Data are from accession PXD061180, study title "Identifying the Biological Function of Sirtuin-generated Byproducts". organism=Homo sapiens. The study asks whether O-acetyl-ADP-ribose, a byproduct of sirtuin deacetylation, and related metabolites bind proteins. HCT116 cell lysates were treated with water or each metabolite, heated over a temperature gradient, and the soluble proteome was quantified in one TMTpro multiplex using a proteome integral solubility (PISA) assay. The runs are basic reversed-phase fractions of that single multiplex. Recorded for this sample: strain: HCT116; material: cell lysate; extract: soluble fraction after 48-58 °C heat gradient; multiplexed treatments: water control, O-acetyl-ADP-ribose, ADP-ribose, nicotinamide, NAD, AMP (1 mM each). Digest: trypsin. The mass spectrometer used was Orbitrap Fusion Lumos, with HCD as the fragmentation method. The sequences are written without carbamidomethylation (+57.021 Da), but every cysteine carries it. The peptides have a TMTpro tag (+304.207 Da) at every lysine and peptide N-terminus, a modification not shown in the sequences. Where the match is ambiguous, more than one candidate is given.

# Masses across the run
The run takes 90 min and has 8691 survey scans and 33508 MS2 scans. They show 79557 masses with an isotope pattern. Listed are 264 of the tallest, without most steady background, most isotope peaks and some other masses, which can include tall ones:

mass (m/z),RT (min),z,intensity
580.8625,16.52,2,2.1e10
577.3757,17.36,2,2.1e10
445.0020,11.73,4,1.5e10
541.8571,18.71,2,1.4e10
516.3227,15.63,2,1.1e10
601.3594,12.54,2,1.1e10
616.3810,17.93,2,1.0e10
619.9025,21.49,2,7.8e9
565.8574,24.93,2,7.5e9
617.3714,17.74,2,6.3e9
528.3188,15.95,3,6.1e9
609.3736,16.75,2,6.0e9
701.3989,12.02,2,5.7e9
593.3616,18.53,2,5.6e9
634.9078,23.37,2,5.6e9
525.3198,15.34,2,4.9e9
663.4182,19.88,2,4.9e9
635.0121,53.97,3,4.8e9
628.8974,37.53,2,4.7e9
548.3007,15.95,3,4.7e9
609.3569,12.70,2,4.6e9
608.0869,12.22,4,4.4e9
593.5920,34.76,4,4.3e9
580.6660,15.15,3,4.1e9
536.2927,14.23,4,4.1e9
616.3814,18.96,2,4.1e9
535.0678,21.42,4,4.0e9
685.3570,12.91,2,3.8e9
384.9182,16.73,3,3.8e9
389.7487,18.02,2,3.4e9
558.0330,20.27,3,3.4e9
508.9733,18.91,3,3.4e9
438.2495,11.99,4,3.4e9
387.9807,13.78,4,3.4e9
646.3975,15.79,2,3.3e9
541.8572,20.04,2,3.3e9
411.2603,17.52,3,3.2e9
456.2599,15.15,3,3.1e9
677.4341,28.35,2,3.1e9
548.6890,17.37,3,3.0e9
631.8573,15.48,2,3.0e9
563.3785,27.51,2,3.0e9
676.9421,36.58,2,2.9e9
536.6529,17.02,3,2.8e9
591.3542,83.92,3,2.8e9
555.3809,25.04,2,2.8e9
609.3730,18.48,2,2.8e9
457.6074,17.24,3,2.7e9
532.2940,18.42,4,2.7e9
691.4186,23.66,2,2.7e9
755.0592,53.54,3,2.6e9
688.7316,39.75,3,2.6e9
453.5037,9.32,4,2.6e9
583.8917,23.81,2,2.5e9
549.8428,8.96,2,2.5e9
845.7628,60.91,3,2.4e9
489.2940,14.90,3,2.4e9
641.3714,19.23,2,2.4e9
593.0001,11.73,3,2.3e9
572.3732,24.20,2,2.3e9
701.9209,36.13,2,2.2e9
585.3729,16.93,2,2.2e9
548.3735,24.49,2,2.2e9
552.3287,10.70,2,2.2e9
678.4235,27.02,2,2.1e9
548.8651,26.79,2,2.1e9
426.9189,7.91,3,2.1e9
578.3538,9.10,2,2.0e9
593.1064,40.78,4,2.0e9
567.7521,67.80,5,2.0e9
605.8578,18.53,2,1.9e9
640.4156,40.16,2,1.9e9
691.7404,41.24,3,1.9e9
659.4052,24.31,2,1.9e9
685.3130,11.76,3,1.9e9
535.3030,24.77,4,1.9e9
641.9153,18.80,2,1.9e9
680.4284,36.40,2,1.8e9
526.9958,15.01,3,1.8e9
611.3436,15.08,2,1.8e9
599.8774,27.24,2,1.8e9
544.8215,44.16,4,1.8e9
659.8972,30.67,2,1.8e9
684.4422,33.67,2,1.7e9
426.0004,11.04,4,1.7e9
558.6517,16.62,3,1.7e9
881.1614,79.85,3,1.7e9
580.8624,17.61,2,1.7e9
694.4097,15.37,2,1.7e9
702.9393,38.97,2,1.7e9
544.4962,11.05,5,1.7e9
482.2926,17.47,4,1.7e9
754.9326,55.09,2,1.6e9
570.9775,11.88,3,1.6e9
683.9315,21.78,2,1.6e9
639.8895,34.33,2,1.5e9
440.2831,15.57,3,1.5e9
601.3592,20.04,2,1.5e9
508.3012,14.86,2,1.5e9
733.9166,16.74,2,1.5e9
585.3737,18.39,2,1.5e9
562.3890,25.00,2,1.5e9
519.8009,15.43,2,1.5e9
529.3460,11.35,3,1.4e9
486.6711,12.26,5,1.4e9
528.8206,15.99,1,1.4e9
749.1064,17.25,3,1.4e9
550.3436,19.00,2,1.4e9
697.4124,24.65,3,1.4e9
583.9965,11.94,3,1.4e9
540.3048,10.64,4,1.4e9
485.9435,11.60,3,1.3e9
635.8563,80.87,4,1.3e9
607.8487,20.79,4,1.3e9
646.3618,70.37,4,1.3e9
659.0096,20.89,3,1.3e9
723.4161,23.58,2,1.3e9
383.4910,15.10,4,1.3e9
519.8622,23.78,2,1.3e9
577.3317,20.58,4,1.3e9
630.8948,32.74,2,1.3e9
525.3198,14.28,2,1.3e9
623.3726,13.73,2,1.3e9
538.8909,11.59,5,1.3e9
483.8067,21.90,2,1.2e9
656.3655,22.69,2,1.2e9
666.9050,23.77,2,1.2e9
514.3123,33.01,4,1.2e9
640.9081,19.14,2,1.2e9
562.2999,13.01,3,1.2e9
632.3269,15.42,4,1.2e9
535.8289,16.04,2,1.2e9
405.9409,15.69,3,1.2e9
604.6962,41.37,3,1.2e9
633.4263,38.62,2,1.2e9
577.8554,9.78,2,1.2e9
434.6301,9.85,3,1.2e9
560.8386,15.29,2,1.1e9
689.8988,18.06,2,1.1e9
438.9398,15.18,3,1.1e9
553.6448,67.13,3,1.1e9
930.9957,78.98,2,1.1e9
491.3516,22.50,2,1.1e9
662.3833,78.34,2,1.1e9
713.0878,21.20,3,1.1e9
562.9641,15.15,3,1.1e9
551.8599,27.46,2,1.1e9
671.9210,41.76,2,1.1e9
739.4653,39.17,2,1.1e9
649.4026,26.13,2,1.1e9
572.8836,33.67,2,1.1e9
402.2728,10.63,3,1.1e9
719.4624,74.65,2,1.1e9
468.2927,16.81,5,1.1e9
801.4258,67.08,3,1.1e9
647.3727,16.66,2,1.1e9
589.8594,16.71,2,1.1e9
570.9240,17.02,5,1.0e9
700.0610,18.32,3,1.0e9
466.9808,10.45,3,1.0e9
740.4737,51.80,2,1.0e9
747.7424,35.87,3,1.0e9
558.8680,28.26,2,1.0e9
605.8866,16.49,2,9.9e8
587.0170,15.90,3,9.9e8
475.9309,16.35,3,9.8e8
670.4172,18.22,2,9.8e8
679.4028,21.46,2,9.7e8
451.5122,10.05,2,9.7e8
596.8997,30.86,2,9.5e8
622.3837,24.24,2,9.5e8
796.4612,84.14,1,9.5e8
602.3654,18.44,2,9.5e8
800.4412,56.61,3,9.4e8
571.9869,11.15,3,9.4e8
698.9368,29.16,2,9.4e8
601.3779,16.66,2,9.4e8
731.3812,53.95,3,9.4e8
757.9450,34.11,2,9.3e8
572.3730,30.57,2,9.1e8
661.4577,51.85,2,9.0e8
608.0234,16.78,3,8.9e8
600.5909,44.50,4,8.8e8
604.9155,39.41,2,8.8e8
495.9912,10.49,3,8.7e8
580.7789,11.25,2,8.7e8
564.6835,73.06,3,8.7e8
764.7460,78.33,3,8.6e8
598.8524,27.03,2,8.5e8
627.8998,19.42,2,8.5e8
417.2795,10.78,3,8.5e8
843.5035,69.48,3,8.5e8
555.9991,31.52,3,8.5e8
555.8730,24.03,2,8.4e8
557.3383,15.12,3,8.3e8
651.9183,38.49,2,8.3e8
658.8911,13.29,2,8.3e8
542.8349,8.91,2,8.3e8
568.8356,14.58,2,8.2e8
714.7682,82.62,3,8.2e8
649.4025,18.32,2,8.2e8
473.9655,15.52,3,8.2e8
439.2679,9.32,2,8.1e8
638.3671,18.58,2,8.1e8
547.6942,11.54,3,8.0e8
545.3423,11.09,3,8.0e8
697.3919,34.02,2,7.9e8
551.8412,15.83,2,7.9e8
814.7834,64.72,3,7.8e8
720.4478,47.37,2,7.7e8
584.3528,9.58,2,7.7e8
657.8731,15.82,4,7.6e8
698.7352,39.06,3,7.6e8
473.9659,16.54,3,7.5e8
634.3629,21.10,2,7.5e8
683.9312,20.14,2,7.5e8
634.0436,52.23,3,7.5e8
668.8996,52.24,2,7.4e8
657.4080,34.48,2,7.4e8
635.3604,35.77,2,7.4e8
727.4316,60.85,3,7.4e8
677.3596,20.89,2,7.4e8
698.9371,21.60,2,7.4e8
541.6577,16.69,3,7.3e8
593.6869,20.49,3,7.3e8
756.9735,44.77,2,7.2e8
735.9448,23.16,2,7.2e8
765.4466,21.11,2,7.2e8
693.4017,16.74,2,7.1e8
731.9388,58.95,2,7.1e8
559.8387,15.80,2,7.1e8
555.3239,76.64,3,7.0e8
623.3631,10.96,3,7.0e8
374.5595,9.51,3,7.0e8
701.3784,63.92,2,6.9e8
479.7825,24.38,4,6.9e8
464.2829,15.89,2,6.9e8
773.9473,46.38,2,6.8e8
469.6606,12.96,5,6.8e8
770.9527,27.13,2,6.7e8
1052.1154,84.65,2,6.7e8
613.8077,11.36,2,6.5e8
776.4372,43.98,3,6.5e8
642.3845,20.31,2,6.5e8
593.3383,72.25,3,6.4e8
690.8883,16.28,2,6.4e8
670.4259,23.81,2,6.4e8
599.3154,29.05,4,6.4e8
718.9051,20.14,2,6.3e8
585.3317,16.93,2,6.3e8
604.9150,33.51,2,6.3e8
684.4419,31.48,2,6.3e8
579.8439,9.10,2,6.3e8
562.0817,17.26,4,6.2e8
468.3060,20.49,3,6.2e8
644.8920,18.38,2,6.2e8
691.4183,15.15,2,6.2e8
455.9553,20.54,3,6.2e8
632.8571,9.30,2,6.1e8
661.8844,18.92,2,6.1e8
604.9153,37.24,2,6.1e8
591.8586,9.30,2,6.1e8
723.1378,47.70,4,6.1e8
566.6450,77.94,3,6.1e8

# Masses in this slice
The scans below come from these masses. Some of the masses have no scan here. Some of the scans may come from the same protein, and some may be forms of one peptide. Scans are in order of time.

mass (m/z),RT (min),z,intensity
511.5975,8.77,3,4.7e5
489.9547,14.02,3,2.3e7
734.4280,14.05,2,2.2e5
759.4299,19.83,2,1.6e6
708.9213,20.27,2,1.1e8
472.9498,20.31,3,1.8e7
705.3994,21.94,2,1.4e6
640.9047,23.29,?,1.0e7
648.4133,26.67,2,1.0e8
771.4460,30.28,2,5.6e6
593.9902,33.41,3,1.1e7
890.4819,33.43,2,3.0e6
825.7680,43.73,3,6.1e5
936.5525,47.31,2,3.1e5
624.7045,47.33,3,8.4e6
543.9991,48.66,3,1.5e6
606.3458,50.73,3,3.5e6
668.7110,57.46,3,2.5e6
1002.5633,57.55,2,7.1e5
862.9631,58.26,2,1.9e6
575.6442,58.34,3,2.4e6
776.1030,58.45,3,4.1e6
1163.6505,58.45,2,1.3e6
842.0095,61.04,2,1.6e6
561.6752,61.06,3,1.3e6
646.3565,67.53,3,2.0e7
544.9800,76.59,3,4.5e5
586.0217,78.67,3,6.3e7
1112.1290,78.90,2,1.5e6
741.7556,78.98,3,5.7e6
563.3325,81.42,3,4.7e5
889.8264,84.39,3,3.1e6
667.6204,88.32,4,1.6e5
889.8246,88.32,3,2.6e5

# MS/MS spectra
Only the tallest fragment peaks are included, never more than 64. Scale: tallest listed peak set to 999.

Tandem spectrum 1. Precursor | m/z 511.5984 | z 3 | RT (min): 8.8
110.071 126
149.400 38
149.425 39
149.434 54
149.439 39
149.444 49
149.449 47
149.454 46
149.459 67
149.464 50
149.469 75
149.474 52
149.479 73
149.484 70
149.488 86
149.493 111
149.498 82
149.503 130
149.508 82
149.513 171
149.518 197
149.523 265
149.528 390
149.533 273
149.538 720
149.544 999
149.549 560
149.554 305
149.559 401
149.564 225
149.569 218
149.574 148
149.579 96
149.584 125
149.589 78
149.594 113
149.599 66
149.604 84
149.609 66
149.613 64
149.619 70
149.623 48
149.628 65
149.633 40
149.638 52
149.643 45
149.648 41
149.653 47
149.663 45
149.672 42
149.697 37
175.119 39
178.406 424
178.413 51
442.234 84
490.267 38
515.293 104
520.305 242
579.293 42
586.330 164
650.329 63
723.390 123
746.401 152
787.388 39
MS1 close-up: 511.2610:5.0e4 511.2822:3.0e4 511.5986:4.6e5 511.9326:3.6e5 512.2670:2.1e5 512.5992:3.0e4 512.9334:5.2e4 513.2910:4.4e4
Best match: TNPEHASVAM(ox)R, 40%
Interpreted peaks: 520.305 [b_2+]; 586.330 [y_6-CH4SO+]; 746.401 [b_4+]; 110.071 [H immonium]; 723.390 [y_7-CH4SO+]; 515.293 [y_5-CH4SO+]; 442.234 [b_5++]; 650.329 [y_6+]; 579.293 [y_5+]; 175.119 [y_1+]; 787.388 [y_7+]; 490.267 [precursor-CH4SO+++]

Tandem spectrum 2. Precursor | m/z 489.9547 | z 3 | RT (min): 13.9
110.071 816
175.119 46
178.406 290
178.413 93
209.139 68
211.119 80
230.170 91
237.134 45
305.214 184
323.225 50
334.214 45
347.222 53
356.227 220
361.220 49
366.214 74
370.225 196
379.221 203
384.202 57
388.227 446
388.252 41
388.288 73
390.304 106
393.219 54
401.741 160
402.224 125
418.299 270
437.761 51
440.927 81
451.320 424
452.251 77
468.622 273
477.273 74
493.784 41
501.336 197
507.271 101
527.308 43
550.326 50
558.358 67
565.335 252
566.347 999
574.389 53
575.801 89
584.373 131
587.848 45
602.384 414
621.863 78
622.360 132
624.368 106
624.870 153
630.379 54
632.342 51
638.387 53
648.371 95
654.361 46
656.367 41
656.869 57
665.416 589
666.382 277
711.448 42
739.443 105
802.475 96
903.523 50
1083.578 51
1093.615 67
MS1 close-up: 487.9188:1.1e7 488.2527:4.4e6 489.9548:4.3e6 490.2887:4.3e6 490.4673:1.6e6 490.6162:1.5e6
Best match: LM(ox)THVDK, 99%
Interpreted peaks: 566.347 [y_2+]; 110.071 [H immonium]; 665.416 [y_3+]; 451.320 [y_1+]; 602.384 [b_3-CH4SO+]; 666.382 [b_3+]; 468.622 [precursor-CH4SO+++]; 418.299 [b_1+]; 565.335 [b_2+]; 501.336 [b_2-CH4SO+]; 305.214 [intact tag]; 401.741 [y_4++]; 402.224 [b_4++]; 390.304 [a_1+]; 739.443 [b_4-CH4SO+]; 802.475 [y_4+]; 648.371 [b_3-H2O+]; 209.139 [HV-CO internal]; 393.219 [b_4-H2O++]; 638.387 [a_3+]; 903.523 [y_5+]; 237.134 [HV internal]

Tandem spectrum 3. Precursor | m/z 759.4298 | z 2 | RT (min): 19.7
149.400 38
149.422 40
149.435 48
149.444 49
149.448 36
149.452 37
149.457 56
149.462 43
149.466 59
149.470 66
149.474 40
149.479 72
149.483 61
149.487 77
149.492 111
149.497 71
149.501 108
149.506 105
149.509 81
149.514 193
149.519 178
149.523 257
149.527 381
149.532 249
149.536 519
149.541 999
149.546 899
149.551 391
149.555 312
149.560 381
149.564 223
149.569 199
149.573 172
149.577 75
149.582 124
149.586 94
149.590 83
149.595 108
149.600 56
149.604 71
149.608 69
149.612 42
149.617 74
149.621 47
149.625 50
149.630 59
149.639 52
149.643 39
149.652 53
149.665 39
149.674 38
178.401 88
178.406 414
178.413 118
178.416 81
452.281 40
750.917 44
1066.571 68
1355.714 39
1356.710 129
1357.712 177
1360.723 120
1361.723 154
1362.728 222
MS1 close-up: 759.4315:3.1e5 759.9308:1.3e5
Best match: FGAAVLGNHTAR, 60%
Interpreted peaks: 1066.571 [y_11+]; 750.917 [precursor-NH3++]; 452.281 [b_1+]

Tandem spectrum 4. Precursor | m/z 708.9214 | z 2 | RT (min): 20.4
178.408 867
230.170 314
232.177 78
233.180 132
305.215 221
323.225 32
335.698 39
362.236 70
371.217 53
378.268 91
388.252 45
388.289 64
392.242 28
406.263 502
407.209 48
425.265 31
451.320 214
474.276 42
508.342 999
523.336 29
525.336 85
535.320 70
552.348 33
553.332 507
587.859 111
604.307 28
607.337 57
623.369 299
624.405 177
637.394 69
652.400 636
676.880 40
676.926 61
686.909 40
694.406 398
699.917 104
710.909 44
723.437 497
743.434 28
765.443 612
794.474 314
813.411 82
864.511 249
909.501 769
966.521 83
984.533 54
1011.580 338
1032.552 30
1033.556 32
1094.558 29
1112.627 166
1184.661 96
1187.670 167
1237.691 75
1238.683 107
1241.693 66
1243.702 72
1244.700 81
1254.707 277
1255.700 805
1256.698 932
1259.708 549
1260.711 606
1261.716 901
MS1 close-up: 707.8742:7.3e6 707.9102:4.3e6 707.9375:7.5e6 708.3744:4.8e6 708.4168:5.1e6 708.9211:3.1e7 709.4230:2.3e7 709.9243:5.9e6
Best match: TFVAADGK, 99%
Interpreted peaks: 508.342 [y_2+]; 909.501 [b_6+]; 652.400 [b_3+]; 765.443 [y_5+]; 553.332 [b_2+]; 406.263 [b_1+]; 723.437 [b_4+]; 694.406 [y_4+]; 1011.580 [y_7+]; 794.474 [b_5+]; 623.369 [y_3+]; 864.511 [y_6+]; 305.215 [intact tag]; 451.320 [y_1+]; 624.405 [a_3+]; 699.917 [precursor-H2O++]; 378.268 [a_1+]; 525.336 [a_2+]; 966.521 [b_7+]; 535.320 [b_2-H2O+]

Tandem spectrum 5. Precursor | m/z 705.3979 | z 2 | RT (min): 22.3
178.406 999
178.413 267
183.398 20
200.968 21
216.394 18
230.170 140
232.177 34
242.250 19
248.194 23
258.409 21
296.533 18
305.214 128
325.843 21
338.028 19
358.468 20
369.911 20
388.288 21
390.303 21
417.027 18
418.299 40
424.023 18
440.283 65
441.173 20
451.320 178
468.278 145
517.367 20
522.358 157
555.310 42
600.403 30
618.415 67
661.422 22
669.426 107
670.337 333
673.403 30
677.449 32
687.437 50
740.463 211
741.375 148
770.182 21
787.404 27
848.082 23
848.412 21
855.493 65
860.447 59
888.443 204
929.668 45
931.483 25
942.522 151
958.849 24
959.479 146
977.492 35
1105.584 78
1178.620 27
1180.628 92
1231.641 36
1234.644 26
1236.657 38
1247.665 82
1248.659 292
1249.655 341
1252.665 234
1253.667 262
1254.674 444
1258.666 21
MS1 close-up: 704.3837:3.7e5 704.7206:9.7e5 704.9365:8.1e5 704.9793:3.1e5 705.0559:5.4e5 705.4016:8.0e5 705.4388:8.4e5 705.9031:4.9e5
Best match: YSDAFAK, 99%
Interpreted peaks: 670.337 [b_3+]; 740.463 [y_4+]; 888.443 [b_5+]; 451.320 [y_1+]; 522.358 [y_2+]; 942.522 [y_6+]; 741.375 [b_4+]; 959.479 [b_6+]; 468.278 [b_1+]; 305.214 [intact tag]; 669.426 [y_3+]; 855.493 [y_5+]; 440.283 [a_1+]; 860.447 [a_5+]; 555.310 [b_2+]; 931.483 [a_6+]

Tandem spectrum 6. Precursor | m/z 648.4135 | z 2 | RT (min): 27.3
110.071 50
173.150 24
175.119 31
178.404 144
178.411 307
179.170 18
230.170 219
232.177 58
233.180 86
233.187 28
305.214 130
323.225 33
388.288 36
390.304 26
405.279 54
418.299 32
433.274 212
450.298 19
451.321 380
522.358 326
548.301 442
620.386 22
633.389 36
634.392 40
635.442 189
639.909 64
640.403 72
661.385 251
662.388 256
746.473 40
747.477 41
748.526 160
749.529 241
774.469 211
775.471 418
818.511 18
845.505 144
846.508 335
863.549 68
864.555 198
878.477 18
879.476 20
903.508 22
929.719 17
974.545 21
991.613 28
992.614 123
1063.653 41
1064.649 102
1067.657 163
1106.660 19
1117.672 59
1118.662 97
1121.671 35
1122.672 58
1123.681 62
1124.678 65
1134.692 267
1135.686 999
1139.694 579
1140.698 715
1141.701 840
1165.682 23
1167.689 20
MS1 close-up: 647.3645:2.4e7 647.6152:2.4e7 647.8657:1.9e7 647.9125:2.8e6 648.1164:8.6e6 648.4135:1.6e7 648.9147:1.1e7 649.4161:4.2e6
Best match: unidentified

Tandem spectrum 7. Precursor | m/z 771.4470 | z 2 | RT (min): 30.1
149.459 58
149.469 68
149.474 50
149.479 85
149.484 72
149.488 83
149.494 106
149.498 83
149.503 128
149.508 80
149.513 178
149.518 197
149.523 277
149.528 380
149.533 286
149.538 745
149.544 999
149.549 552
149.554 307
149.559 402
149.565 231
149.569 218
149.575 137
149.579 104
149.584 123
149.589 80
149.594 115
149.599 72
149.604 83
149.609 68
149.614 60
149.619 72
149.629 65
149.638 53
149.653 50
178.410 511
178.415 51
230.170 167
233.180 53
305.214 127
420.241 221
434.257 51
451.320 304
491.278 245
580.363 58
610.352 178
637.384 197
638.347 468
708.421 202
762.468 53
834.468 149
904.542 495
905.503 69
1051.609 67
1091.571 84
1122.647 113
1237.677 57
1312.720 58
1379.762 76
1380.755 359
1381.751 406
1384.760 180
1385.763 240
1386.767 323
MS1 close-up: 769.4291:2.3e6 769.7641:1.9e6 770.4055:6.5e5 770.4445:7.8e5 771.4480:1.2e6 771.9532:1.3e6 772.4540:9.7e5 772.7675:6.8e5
Best match: DAFPVAGQ(deam)K, 99%
Interpreted peaks: 904.542 [y_6+]; 638.347 [b_3+]; 451.320 [y_1+]; 491.278 [b_2+]; 420.241 [b_1+]; 708.421 [y_4+]; 637.384 [y_3+]; 610.352 [a_3+]; 834.468 [b_5+]; 305.214 [intact tag]; 1122.647 [y_8+]; 1091.571 [b_8+]; 905.503 [b_6+]; 1051.609 [y_7+]; 580.363 [y_2+]

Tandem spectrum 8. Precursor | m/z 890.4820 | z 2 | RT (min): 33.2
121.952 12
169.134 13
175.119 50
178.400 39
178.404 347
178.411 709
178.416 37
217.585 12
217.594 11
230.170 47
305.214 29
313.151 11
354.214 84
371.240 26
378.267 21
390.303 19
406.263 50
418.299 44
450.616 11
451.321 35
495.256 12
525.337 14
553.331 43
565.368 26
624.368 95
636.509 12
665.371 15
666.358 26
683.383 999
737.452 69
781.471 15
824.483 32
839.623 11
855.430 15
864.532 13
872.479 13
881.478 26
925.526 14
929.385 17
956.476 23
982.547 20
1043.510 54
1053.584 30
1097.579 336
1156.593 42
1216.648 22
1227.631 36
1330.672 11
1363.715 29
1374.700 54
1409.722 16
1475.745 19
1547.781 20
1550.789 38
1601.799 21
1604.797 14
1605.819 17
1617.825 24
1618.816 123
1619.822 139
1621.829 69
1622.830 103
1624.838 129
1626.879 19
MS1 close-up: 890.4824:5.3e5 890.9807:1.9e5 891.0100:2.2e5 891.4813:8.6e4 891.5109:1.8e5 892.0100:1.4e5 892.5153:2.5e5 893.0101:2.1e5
Best match: TFALSTGDPSQPVR, 99%
Interpreted peaks: 683.383 [y_6+]; 1097.579 [b_8+]; 624.368 [b_3+]; 354.214 [y_3-NH3+]; 737.452 [b_4+]; 1043.510 [y_10+]; 1374.700 [y_13+]; 406.263 [b_1+]; 175.119 [y_1+]; 553.331 [b_2+]; 1156.593 [y_11+]; 1227.631 [y_12+]; 824.483 [b_5+]; 305.214 [intact tag]; 371.240 [y_3+]; 881.478 [precursor-H2O++]; 666.358 [y_6-NH3+]; 956.476 [y_9+]; 378.267 [a_1+]; 982.547 [b_7+]; 1409.722 [b_11+]; 665.371 [y_6-H2O+]; 855.430 [y_8+]; 925.526 [b_6+]; 525.337 [a_2+]; 313.151 [PSQ internal]

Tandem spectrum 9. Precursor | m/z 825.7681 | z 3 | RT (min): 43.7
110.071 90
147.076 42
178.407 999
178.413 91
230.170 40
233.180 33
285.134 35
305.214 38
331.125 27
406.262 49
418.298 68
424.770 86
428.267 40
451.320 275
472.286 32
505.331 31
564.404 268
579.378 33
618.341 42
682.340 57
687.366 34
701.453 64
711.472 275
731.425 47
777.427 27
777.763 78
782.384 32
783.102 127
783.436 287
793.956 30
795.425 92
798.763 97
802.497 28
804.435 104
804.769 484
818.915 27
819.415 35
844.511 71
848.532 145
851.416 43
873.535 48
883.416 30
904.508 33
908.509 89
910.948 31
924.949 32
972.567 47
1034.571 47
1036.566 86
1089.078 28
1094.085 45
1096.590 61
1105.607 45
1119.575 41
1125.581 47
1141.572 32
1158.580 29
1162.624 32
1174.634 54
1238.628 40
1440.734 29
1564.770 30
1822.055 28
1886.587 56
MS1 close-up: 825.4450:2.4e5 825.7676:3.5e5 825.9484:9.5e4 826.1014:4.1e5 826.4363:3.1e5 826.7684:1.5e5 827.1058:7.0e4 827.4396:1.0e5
Best match: TM(ox)ELLQSDM(ox)NQHFLK, 99%
Interpreted peaks: 451.320 [y_1+]; 711.472 [y_3+]; 564.404 [y_2+]; 848.532 [y_4+]; 804.435 [precursor-CH4SO+++]; 795.425 [b_4+]; 110.071 [H immonium]; 908.509 [b_5+]; 1036.566 [b_6+]; 424.770 [y_4++]; 844.511 [b_5-CH4SO+]; 682.340 [b_3+]; 1174.634 [b_8-CH4SO+]; 406.262 [b_1+]; 731.425 [b_4-CH4SO+]; 972.567 [b_6-CH4SO+]; 618.341 [b_3-CH4SO+]; 1238.628 [b_8+]; 305.214 [intact tag]; 331.125 [QSD internal]

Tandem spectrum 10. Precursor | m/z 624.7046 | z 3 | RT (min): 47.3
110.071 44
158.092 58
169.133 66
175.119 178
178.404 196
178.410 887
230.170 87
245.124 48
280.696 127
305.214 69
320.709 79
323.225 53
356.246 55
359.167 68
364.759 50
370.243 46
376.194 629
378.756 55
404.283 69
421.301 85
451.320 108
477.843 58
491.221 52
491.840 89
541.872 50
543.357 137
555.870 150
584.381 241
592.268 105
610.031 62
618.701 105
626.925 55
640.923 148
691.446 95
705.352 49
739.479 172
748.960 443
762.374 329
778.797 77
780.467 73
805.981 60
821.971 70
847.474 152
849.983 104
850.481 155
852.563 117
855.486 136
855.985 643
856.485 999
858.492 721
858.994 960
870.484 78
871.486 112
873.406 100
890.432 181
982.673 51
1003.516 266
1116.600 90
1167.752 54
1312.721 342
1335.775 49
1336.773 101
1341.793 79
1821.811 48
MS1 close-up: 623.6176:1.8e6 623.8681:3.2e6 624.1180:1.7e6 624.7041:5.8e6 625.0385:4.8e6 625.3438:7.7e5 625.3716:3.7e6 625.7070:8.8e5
Best match: VRPVILQGLTDNSR, 99%
Interpreted peaks: 376.194 [y_3+]; 748.960 [b_11++]; 1312.721 [y_12+]; 762.374 [y_7+]; 1003.516 [y_9+]; 584.381 [b_8++]; 890.432 [y_8+]; 175.119 [y_1+]; 739.479 [b_4-NH3+]; 555.870 [b_7++]; 640.923 [b_9++]; 543.357 [b_2-NH3+]; 280.696 [b_2++]; 852.563 [b_5-NH3+]; 618.701 [precursor-H2O+++]; 592.268 [y_5+]; 873.406 [y_8-NH3+]; 691.446 [b_10++]; 1116.600 [y_10+]; 491.840 [b_6++]; 320.709 [b_3-NH3++]; 305.214 [intact tag]; 404.283 [b_1+]; 359.167 [y_3-NH3+]; 805.981 [b_12++]; 158.092 [y_1-NH3+]; 378.756 [b_4++]; 1167.752 [b_8+]; 491.221 [y_4+]; 982.673 [b_6+]; 705.352 [y_6+]; 245.124 [y_2-NH3+]; 370.243 [b_4-NH3++]

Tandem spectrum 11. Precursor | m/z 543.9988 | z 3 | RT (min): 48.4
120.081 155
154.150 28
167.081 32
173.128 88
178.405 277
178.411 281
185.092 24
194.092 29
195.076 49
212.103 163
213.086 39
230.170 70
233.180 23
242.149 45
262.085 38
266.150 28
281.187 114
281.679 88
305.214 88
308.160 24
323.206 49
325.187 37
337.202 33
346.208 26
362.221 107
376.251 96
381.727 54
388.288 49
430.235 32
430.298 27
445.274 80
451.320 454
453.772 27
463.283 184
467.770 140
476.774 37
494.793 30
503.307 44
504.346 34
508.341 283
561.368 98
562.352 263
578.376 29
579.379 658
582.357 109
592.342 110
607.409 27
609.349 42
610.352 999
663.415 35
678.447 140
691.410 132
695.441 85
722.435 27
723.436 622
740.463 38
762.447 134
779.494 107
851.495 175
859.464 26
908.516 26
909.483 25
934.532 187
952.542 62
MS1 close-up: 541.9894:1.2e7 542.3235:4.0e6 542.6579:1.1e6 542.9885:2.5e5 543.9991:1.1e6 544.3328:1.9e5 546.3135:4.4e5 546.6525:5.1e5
Best match: ASFLQTVQK, 99%
Interpreted peaks: 610.352 [b_3+]; 579.379 [y_2+]; 723.436 [b_4+]; 451.320 [y_1+]; 562.352 [y_2-NH3+]; 934.532 [b_6-H2O+]; 463.283 [b_2+]; 851.495 [b_5+]; 120.081 [F immonium]; 678.447 [y_3+]; 592.342 [b_3-H2O+]; 582.357 [a_3+]; 779.494 [y_4+]; 561.368 [y_2-H2O+]; 376.251 [b_1+]; 281.679 [y_2-NH3++]; 305.214 [intact tag]; 695.441 [a_4+]; 445.274 [b_2-H2O+]; 952.542 [b_6+]; 242.149 [LQ internal]

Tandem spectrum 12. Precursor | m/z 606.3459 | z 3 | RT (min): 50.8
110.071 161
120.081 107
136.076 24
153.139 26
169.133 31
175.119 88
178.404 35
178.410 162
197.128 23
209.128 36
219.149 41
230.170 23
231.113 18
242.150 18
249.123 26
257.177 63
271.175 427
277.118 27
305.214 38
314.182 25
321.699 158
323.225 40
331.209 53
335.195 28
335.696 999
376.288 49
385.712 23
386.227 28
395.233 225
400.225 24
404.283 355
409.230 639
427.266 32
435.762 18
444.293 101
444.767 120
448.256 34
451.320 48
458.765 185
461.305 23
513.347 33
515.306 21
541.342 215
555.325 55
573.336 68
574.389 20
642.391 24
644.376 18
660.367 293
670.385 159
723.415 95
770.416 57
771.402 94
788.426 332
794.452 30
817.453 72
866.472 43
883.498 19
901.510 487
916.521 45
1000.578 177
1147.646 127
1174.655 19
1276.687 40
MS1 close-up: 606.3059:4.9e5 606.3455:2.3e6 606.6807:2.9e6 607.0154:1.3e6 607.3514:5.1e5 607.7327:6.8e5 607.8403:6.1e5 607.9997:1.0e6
Best match: VHEFVLQSELGVR, 99%
Interpreted peaks: 335.696 [b_3++]; 409.230 [b_4++]; 901.510 [y_8+]; 271.175 [b_2++]; 404.283 [b_1+]; 788.426 [y_7+]; 660.367 [y_6+]; 541.342 [b_2+]; 458.765 [b_5++]; 1000.578 [y_9+]; 110.071 [H immonium]; 670.385 [b_3+]; 1147.646 [y_10+]; 120.081 [F immonium]; 444.293 [y_4+]; 771.402 [y_7-NH3+]; 175.119 [y_1+]; 817.453 [b_4+]; 573.336 [y_5+]; 770.416 [y_7-H2O+]; 555.325 [y_5-H2O+]; 331.209 [y_3+]; 376.288 [a_1+]; 916.521 [b_5+]; 1276.687 [y_11+]; 305.214 [intact tag]; 513.347 [a_2+]; 427.266 [y_4-NH3+]; 277.118 [EF internal]; 249.123 [EF-CO internal]; 314.182 [y_3-NH3+]; 642.391 [a_3+]; 400.225 [b_4-H2O++]; 385.712 [y_7-H2O++]; 515.306 [b_6++]; 883.498 [y_8-H2O+]; 242.150 [LQ internal]

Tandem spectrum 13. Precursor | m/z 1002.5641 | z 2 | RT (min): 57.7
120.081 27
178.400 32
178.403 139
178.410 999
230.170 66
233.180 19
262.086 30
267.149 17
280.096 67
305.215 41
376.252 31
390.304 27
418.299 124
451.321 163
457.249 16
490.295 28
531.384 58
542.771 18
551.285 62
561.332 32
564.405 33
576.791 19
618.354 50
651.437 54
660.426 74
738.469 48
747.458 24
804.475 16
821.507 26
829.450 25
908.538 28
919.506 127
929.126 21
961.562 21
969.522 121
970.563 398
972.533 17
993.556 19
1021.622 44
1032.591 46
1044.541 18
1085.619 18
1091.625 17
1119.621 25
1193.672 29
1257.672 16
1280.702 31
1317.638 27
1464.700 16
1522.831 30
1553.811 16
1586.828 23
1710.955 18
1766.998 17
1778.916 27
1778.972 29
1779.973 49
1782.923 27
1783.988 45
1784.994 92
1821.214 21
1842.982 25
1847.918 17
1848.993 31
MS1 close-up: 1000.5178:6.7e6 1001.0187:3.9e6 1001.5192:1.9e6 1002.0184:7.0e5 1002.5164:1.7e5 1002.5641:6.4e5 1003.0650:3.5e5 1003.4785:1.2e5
Best match: LLESGDLSM(ox)SSIK, 99%
Interpreted peaks: 970.563 [precursor-CH4SO++]; 451.321 [y_1+]; 919.506 [b_6+]; 418.299 [b_1+]; 660.426 [b_3+]; 531.384 [b_2+]; 651.437 [y_3+]; 738.469 [y_4+]; 1032.591 [b_7+]; 1021.622 [y_7-CH4SO+]; 305.215 [intact tag]; 564.405 [y_2+]; 1280.702 [y_10-CH4SO+]; 1522.831 [y_12-CH4SO+]; 1193.672 [y_9-CH4SO+]; 908.538 [y_6-CH4SO+]; 390.304 [a_1+]; 821.507 [y_5-CH4SO+]; 1119.621 [b_8+]; 747.458 [b_4+]; 1586.828 [y_12+]; 993.556 [precursor-H2O++]; 1085.619 [y_7+]; 1091.625 [a_8+]; 972.533 [y_6+]; 804.475 [b_5+]; 1553.811 [b_12+]; 1257.672 [y_9+]

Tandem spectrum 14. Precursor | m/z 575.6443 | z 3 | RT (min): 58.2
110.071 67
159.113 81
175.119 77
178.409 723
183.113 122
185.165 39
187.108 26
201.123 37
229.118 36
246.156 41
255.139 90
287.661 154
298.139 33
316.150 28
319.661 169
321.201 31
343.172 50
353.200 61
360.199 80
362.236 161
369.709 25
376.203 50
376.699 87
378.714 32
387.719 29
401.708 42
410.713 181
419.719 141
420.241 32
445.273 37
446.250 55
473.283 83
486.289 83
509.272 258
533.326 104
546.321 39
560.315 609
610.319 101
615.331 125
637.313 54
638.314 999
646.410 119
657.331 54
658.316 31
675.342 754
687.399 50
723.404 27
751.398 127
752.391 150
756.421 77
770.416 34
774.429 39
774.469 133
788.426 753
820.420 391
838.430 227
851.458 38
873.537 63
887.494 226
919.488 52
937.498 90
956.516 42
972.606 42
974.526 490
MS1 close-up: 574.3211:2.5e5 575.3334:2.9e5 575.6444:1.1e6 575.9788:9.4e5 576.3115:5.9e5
Best match: GM(ox)ELSVLDSLNAR, 99%
Interpreted peaks: 638.314 [b_3+]; 675.342 [y_6+]; 788.426 [y_7+]; 560.315 [y_5+]; 974.526 [y_9+]; 820.420 [b_5-H2O+]; 509.272 [b_2+]; 838.430 [b_5+]; 887.494 [y_8+]; 362.236 [b_1+]; 751.398 [b_4+]; 183.113 [LS-H2O internal]; 610.319 [a_3+]; 937.498 [b_6+]; 473.283 [y_4+]; 159.113 [SV-CO internal]; 360.199 [y_3+]; 175.119 [y_1+]; 657.331 [y_6-H2O+]; 919.488 [b_6-H2O+]; 343.172 [y_3-NH3+]; 687.399 [b_4-CH4SO+]; 956.516 [y_9-H2O+]; 246.156 [y_2+]; 774.429 [b_5-CH4SO+]; 445.273 [b_2-CH4SO+]; 201.123 [LS internal]; 229.118 [LD internal]; 770.416 [y_7-H2O+]; 298.139 [LDS-H2O internal]; 658.316 [y_6-NH3+]; 316.150 [LDS internal]; 723.404 [a_4+]; 187.108 [SV internal]

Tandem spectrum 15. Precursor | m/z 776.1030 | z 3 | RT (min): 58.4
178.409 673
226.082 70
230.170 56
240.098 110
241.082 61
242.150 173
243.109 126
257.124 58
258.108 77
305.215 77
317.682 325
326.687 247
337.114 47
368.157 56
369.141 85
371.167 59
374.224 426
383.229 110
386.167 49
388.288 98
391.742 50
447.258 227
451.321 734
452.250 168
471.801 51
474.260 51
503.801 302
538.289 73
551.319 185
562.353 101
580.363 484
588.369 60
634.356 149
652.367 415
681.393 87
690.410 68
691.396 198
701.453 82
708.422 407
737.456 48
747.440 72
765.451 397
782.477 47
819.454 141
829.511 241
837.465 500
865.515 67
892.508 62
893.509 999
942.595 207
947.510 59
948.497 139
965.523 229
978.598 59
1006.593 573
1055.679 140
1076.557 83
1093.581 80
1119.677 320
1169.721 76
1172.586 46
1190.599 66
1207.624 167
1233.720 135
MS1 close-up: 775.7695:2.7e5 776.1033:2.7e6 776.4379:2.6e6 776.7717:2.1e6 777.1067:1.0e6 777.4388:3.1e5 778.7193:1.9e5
Best match: M(ox)VTLQLLNQQEQEK, 99%
Interpreted peaks: 893.509 [b_5+]; 451.321 [y_1+]; 1006.593 [b_6+]; 837.465 [y_4+]; 580.363 [y_2+]; 652.367 [b_3+]; 708.422 [y_3+]; 765.451 [b_4+]; 1119.677 [b_7+]; 829.511 [b_5-CH4SO+]; 965.523 [y_5+]; 942.595 [b_6-CH4SO+]; 691.396 [y_3-NH3+]; 551.319 [b_2+]; 242.150 [LQ internal]; 452.250 [b_1+]; 1207.624 [y_7+]; 634.356 [b_3-H2O+]; 819.454 [y_4-H2O+]; 1055.679 [b_7-CH4SO+]; 948.497 [y_5-NH3+]; 1233.720 [b_8+]; 243.109 [NQ internal]; 240.098 [QE-H2O internal]; 562.353 [y_2-H2O+]; 1076.557 [y_6-NH3+]; 701.453 [b_4-CH4SO+]; 1093.581 [y_6+]; 305.215 [intact tag]; 258.108 [QE internal]; 1169.721 [b_8-CH4SO+]; 538.289 [y_6-H2O++]; 747.440 [b_4-H2O+]; 690.410 [y_3-H2O+]; 865.515 [a_5+]; 1190.599 [y_7-NH3+]; 588.369 [b_3-CH4SO+]; 371.167 [NQQ internal]; 978.598 [a_6+]; 947.510 [y_5-H2O+]; 257.124 [QQ internal]; 368.157 [QQE-H2O internal]; 474.260 [y_5-H2O++]; 386.167 [QQE internal]; 737.456 [a_4+]

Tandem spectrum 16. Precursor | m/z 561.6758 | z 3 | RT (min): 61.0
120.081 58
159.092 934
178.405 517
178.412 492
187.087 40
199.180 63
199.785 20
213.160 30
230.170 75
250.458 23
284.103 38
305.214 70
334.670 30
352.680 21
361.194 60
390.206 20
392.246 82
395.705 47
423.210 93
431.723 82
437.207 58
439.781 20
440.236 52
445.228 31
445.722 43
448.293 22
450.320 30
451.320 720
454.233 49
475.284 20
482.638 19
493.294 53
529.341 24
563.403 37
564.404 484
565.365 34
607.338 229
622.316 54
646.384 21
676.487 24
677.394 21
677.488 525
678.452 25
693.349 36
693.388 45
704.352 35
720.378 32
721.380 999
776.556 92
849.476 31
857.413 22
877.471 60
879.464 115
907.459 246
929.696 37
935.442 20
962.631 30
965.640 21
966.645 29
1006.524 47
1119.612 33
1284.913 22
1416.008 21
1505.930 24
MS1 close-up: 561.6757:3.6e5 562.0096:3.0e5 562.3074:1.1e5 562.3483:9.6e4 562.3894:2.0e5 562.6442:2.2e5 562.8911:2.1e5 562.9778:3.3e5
Best match: STNNWVLIK, 99%
Interpreted peaks: 721.380 [b_4+]; 159.092 [W immonium]; 451.320 [y_1+]; 677.488 [y_3+]; 564.404 [y_2+]; 907.459 [b_5+]; 607.338 [b_3+]; 879.464 [a_5+]; 776.556 [y_4+]; 392.246 [b_1+]; 305.214 [intact tag]; 493.294 [b_2+]; 1006.524 [b_6+]; 693.388 [a_4+]; 704.352 [b_4-NH3+]; 1119.612 [b_7+]; 213.160 [VL internal]; 962.631 [y_5+]; 646.384 [y_8++]; 475.284 [b_2-H2O+]

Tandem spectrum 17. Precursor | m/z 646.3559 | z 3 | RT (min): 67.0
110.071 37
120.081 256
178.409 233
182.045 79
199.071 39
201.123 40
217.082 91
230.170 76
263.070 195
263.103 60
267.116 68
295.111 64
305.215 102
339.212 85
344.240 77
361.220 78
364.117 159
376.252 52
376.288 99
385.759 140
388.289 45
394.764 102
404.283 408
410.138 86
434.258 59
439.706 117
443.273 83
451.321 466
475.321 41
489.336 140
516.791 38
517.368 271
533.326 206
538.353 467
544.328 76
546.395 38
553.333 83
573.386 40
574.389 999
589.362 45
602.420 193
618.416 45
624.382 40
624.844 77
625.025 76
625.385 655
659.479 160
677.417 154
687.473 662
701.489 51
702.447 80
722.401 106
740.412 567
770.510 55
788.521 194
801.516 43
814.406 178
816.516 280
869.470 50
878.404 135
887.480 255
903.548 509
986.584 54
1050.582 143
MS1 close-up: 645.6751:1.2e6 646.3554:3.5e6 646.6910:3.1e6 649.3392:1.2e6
Best match: VLGITDM(ox)FDSSK, 99%
Interpreted peaks: 574.389 [b_3+]; 687.473 [b_4+]; 625.385 [y_3+]; 740.412 [y_4+]; 903.548 [b_6+]; 538.353 [y_2+]; 451.321 [y_1+]; 404.283 [b_1+]; 517.368 [b_2+]; 120.081 [F immonium]; 887.480 [y_5+]; 263.070 [DM(ox) internal]; 788.521 [b_5+]; 659.479 [a_4+]; 364.117 [TDM(ox) internal]; 1050.582 [b_7+]; 722.401 [y_4-H2O+]; 305.215 [intact tag]; 376.288 [a_1+]; 217.082 [TD internal]; 410.138 [DM(ox)F internal]; 625.025 [precursor-CH4SO+++]; 267.116 [M(ox)F-CO internal]; 295.111 [M(ox)F internal]; 263.103 [FD internal]; 770.510 [b_5-H2O+]; 986.584 [b_7-CH4SO+]; 869.470 [y_5-H2O+]; 199.071 [TD-H2O internal]; 546.395 [a_3+]

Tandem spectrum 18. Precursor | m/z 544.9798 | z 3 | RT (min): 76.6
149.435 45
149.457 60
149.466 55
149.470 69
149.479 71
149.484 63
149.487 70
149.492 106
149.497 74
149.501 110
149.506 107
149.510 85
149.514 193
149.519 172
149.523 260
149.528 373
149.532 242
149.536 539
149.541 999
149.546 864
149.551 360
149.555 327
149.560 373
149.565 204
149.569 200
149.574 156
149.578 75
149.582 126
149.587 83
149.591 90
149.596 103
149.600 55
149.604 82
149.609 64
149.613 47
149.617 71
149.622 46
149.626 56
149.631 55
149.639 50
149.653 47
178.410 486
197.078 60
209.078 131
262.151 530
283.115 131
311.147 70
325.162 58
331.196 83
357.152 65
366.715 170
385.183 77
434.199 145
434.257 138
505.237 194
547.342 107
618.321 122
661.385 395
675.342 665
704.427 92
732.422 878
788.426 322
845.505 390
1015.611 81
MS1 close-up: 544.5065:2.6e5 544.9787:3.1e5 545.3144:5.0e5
Best match: ELNALIGLAGDSR, 99%
Interpreted peaks: 732.422 [b_4+]; 675.342 [y_7+]; 262.151 [y_2+]; 661.385 [b_3+]; 845.505 [b_5+]; 788.426 [y_8+]; 505.237 [y_5+]; 434.199 [y_4+]; 434.257 [b_1+]; 618.321 [y_6+]; 547.342 [b_2+]; 704.427 [a_4+]; 1015.611 [b_7+]

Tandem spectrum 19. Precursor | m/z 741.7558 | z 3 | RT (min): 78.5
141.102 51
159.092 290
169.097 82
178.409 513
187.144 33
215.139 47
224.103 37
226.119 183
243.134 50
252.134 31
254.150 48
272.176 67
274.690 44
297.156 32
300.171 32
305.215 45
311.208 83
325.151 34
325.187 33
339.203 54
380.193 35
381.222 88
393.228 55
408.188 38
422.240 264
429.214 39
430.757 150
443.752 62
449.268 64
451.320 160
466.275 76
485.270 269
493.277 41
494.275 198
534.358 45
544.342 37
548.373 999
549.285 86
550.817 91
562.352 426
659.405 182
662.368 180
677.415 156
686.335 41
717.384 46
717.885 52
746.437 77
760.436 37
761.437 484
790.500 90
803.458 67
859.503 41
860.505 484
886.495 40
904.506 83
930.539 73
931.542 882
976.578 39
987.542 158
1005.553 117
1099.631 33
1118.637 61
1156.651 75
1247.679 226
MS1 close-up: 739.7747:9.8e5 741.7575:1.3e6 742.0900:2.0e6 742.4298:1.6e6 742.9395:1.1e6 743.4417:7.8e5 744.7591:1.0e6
Best match: GSLPSGTTIEWLEPK, 99%
Interpreted peaks: 548.373 [y_2+]; 562.352 [b_3+]; 159.092 [W immonium]; 1247.679 [b_10+]; 659.405 [b_4+]; 451.320 [y_1+]; 987.542 [b_8-H2O+]; 677.415 [y_3+]; 1005.553 [b_8+]; 790.500 [y_4+]; 904.506 [b_7+]; 746.437 [b_5+]; 803.458 [b_6+]; 449.268 [b_2+]; 1118.637 [b_9+]; 305.215 [intact tag]; 534.358 [a_3+]; 274.690 [y_2++]; 886.495 [b_7-H2O+]; 976.578 [y_5+]; 429.214 [IEW internal]; 544.342 [b_3-H2O+]

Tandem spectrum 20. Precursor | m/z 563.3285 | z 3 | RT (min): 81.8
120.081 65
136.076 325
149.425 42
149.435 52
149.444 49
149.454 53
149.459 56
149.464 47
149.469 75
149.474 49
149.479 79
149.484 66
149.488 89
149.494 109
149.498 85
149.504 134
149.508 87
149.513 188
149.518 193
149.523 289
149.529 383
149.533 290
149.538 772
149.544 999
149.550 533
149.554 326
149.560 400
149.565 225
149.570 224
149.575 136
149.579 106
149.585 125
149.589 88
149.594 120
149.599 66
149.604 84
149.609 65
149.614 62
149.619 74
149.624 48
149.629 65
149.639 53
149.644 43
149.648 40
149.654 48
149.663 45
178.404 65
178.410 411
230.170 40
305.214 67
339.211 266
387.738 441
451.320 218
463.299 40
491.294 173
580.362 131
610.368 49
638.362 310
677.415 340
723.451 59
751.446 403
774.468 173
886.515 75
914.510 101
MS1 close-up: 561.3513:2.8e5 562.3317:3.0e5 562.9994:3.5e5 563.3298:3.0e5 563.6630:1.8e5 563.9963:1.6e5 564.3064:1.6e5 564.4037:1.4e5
Best match: WFLYPPEK, 99%
Interpreted peaks: 387.738 [y_4++]; 751.446 [b_3+]; 677.415 [y_3+]; 136.076 [Y immonium]; 638.362 [b_2+]; 339.211 [y_3++]; 451.320 [y_1+]; 774.468 [y_4+]; 491.294 [b_1+]; 580.362 [y_2+]; 914.510 [b_4+]; 886.515 [a_4+]; 305.214 [intact tag]; 120.081 [F immonium]; 723.451 [a_3+]; 610.368 [a_2+]; 463.299 [a_1+]

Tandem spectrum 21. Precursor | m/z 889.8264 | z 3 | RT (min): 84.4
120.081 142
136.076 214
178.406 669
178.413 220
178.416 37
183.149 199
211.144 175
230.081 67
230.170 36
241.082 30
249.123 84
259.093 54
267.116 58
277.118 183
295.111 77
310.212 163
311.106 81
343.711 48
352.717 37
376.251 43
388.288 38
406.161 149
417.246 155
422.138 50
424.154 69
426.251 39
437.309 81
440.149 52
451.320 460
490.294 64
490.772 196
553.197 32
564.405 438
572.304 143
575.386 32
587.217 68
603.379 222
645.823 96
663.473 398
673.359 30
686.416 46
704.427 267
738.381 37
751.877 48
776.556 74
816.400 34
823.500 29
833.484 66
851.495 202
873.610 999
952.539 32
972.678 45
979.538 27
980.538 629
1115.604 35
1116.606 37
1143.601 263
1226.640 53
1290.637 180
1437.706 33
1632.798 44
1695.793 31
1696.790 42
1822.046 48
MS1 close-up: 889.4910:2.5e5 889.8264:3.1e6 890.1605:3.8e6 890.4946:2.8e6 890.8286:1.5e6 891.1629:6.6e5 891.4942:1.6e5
Best match: ANITFEYM(ox)FEEVPIVIK, 99%
Interpreted peaks: 873.610 [y_5+]; 980.538 [b_6+]; 451.320 [y_1+]; 564.405 [y_2+]; 663.473 [y_3+]; 704.427 [b_4+]; 1143.601 [b_7+]; 603.379 [b_3+]; 136.076 [Y immonium]; 851.495 [b_5+]; 183.149 [PI-CO internal]; 277.118 [FE internal]; 1290.637 [b_8+]; 211.144 [PI internal]; 310.212 [VPI internal]; 406.161 [FEE internal]; 120.081 [F immonium]; 249.123 [TF internal]; 437.309 [y_5++]; 311.106 [YM(ox) internal]; 295.111 [M(ox)F internal]; 776.556 [y_4+]; 424.154 [M(ox)FE internal]; 587.217 [FEYM(ox) internal]; 833.484 [b_5-H2O+]; 490.294 [b_2+]; 267.116 [M(ox)F-CO internal]; 259.093 [EE internal]; 1226.640 [b_8-CH4SO+]; 440.149 [EYM(ox) internal]; 422.138 [EYM(ox)-H2O internal]; 686.416 [b_4-H2O+]; 972.678 [y_6+]; 376.251 [b_1+]; 1696.790 [b_11+ iso1]; 1116.606 [a_7+ iso1]; 1115.604 [a_7+]; 1437.706 [b_9+]; 575.386 [a_3+]; 952.539 [a_6+]; 553.197 [M(ox)FEE internal]; 1695.793 [b_11+]; 241.082 [EE-H2O internal]; 823.500 [a_5+]

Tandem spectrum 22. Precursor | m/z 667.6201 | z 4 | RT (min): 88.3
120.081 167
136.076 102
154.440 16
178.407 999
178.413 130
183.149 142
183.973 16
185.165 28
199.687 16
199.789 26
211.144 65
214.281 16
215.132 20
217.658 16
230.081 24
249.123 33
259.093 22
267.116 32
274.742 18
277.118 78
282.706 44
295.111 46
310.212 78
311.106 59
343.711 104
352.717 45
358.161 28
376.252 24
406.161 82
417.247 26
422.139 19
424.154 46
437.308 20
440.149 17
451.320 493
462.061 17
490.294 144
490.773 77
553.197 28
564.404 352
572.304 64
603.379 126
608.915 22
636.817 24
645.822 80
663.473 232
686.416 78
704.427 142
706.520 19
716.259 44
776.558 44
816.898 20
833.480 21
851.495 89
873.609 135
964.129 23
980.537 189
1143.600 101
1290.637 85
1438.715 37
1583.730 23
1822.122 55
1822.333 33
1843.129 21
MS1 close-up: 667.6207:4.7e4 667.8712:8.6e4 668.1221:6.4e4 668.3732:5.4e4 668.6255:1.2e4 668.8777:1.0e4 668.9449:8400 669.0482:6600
The same neutral mass as scan 21, at another charge, but 4 min later. Shared peaks include that scan's b_7+, b_8+, y_1+, y_2+, y_3+, y_4+, y_5+ and y_5++.
Best match: ANITFEYM(ox)FEEVPIVIK, 99%
Interpreted peaks: 451.320 [y_1+]; 564.404 [y_2+]; 663.473 [y_3+]; 980.537 [b_6+]; 120.081 [F immonium]; 490.294 [b_2+]; 183.149 [PI-CO internal]; 704.427 [b_4+]; 873.609 [y_5+]; 603.379 [b_3+]; 136.076 [Y immonium]; 1143.600 [b_7+]; 851.495 [b_5+]; 1290.637 [b_8+]; 406.161 [FEE internal]; 686.416 [b_4-H2O+]; 310.212 [VPI internal]; 277.118 [FE internal]; 211.144 [PI internal]; 311.106 [YM(ox) internal]; 424.154 [M(ox)FE internal]; 295.111 [M(ox)F internal]; 282.706 [y_2++]; 776.558 [y_4+]; 249.123 [TF internal]; 267.116 [M(ox)F-CO internal]; 553.197 [M(ox)FEE internal]; 358.161 [EEV internal]; 376.252 [b_1+]; 259.093 [EE internal]; 833.480 [b_5-H2O+]; 437.308 [y_5++]; 422.139 [EYM(ox)-H2O internal]; 440.149 [EYM(ox) internal]

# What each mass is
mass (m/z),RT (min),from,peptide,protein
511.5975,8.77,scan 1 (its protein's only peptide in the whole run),TNPEHASVAM(ox)R (only a guess),"RBM3, if the peptide is right (rests on one peptide)"
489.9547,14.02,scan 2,LM(ox)THVDK,AP3D1
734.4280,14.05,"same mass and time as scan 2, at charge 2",LM(ox)THVDK,AP3D1
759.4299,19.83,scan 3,FGAAVLGNHTAR (uncertain),"FKBP15, if the peptide is right"
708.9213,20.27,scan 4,TFVAADGK,SERPINE2
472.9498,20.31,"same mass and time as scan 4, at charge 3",TFVAADGK,SERPINE2
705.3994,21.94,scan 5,YSDAFAK,AP3D1
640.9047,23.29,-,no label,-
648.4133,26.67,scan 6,no label,-
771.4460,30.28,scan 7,DAFPVAGQ(deam)K,RAD23A (or a close relative)
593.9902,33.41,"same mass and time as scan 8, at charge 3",TFALSTGDPSQPVR,ITPA
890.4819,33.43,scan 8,TFALSTGDPSQPVR,ITPA
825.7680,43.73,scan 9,TM(ox)ELLQSDM(ox)NQHFLK,EFCAB14
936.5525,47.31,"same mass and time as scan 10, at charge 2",VRPVILQGLTDNSR,JMJD8
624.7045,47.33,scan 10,VRPVILQGLTDNSR,JMJD8
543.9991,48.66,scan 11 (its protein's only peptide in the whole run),ASFLQTVQK,ECSIT (rests on one peptide)
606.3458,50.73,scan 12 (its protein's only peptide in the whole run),VHEFVLQSELGVR,LARS2 (rests on one peptide)
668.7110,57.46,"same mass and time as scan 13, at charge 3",LLESGDLSM(ox)SSIK,AP3D1
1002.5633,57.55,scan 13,LLESGDLSM(ox)SSIK,AP3D1
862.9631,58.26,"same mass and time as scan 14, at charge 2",GM(ox)ELSVLDSLNAR,AP3D1
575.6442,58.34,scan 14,GM(ox)ELSVLDSLNAR,AP3D1
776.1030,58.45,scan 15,M(ox)VTLQLLNQQEQEK,FKBP15
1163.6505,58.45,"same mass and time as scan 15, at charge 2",M(ox)VTLQLLNQQEQEK,FKBP15
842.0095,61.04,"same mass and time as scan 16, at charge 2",STNNWVLIK,AP3D1
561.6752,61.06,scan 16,STNNWVLIK,AP3D1
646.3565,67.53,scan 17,VLGITDM(ox)FDSSK,SERPINE2
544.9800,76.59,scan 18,ELNALIGLAGDSR,EFCAB14
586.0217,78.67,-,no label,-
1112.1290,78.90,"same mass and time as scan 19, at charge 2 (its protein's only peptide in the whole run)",GSLPSGTTIEWLEPK,OSBPL11 (rests on one peptide)
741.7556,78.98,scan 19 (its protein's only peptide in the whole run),GSLPSGTTIEWLEPK,OSBPL11 (rests on one peptide)
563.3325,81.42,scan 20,WFLYPPEK,JMJD8
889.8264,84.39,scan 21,ANITFEYM(ox)FEEVPIVIK,EIF3H
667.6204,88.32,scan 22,ANITFEYM(ox)FEEVPIVIK,EIF3H
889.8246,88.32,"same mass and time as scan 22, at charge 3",ANITFEYM(ox)FEEVPIVIK,EIF3H

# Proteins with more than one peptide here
- Scans 2, 5, 13, 14 and 16: 5 peptides of AP-3 complex subunit delta-1 (AP3D1, O14617). These scans cover residues 232-240, 380-386, 963-975 and 1054-1073 of its 1153 residues.
- Scans 4 and 17: 2 peptides of Glia-derived nexin (SERPINE2, P07093). These scans cover residues 206-213 and 310-321 of its 398 residues.
- Scans 9 and 18: 2 peptides of EF-hand calcium-binding domain-containing protein 14 (EFCAB14, O75071). These scans cover residues 6-18 and 222-236 of its 495 residues.
- Scans 10 and 20: 2 peptides of JmjC domain-containing protein 8 (JMJD8, Q96S16). These scans cover residues 63-76 and 195-202 of its 264 residues.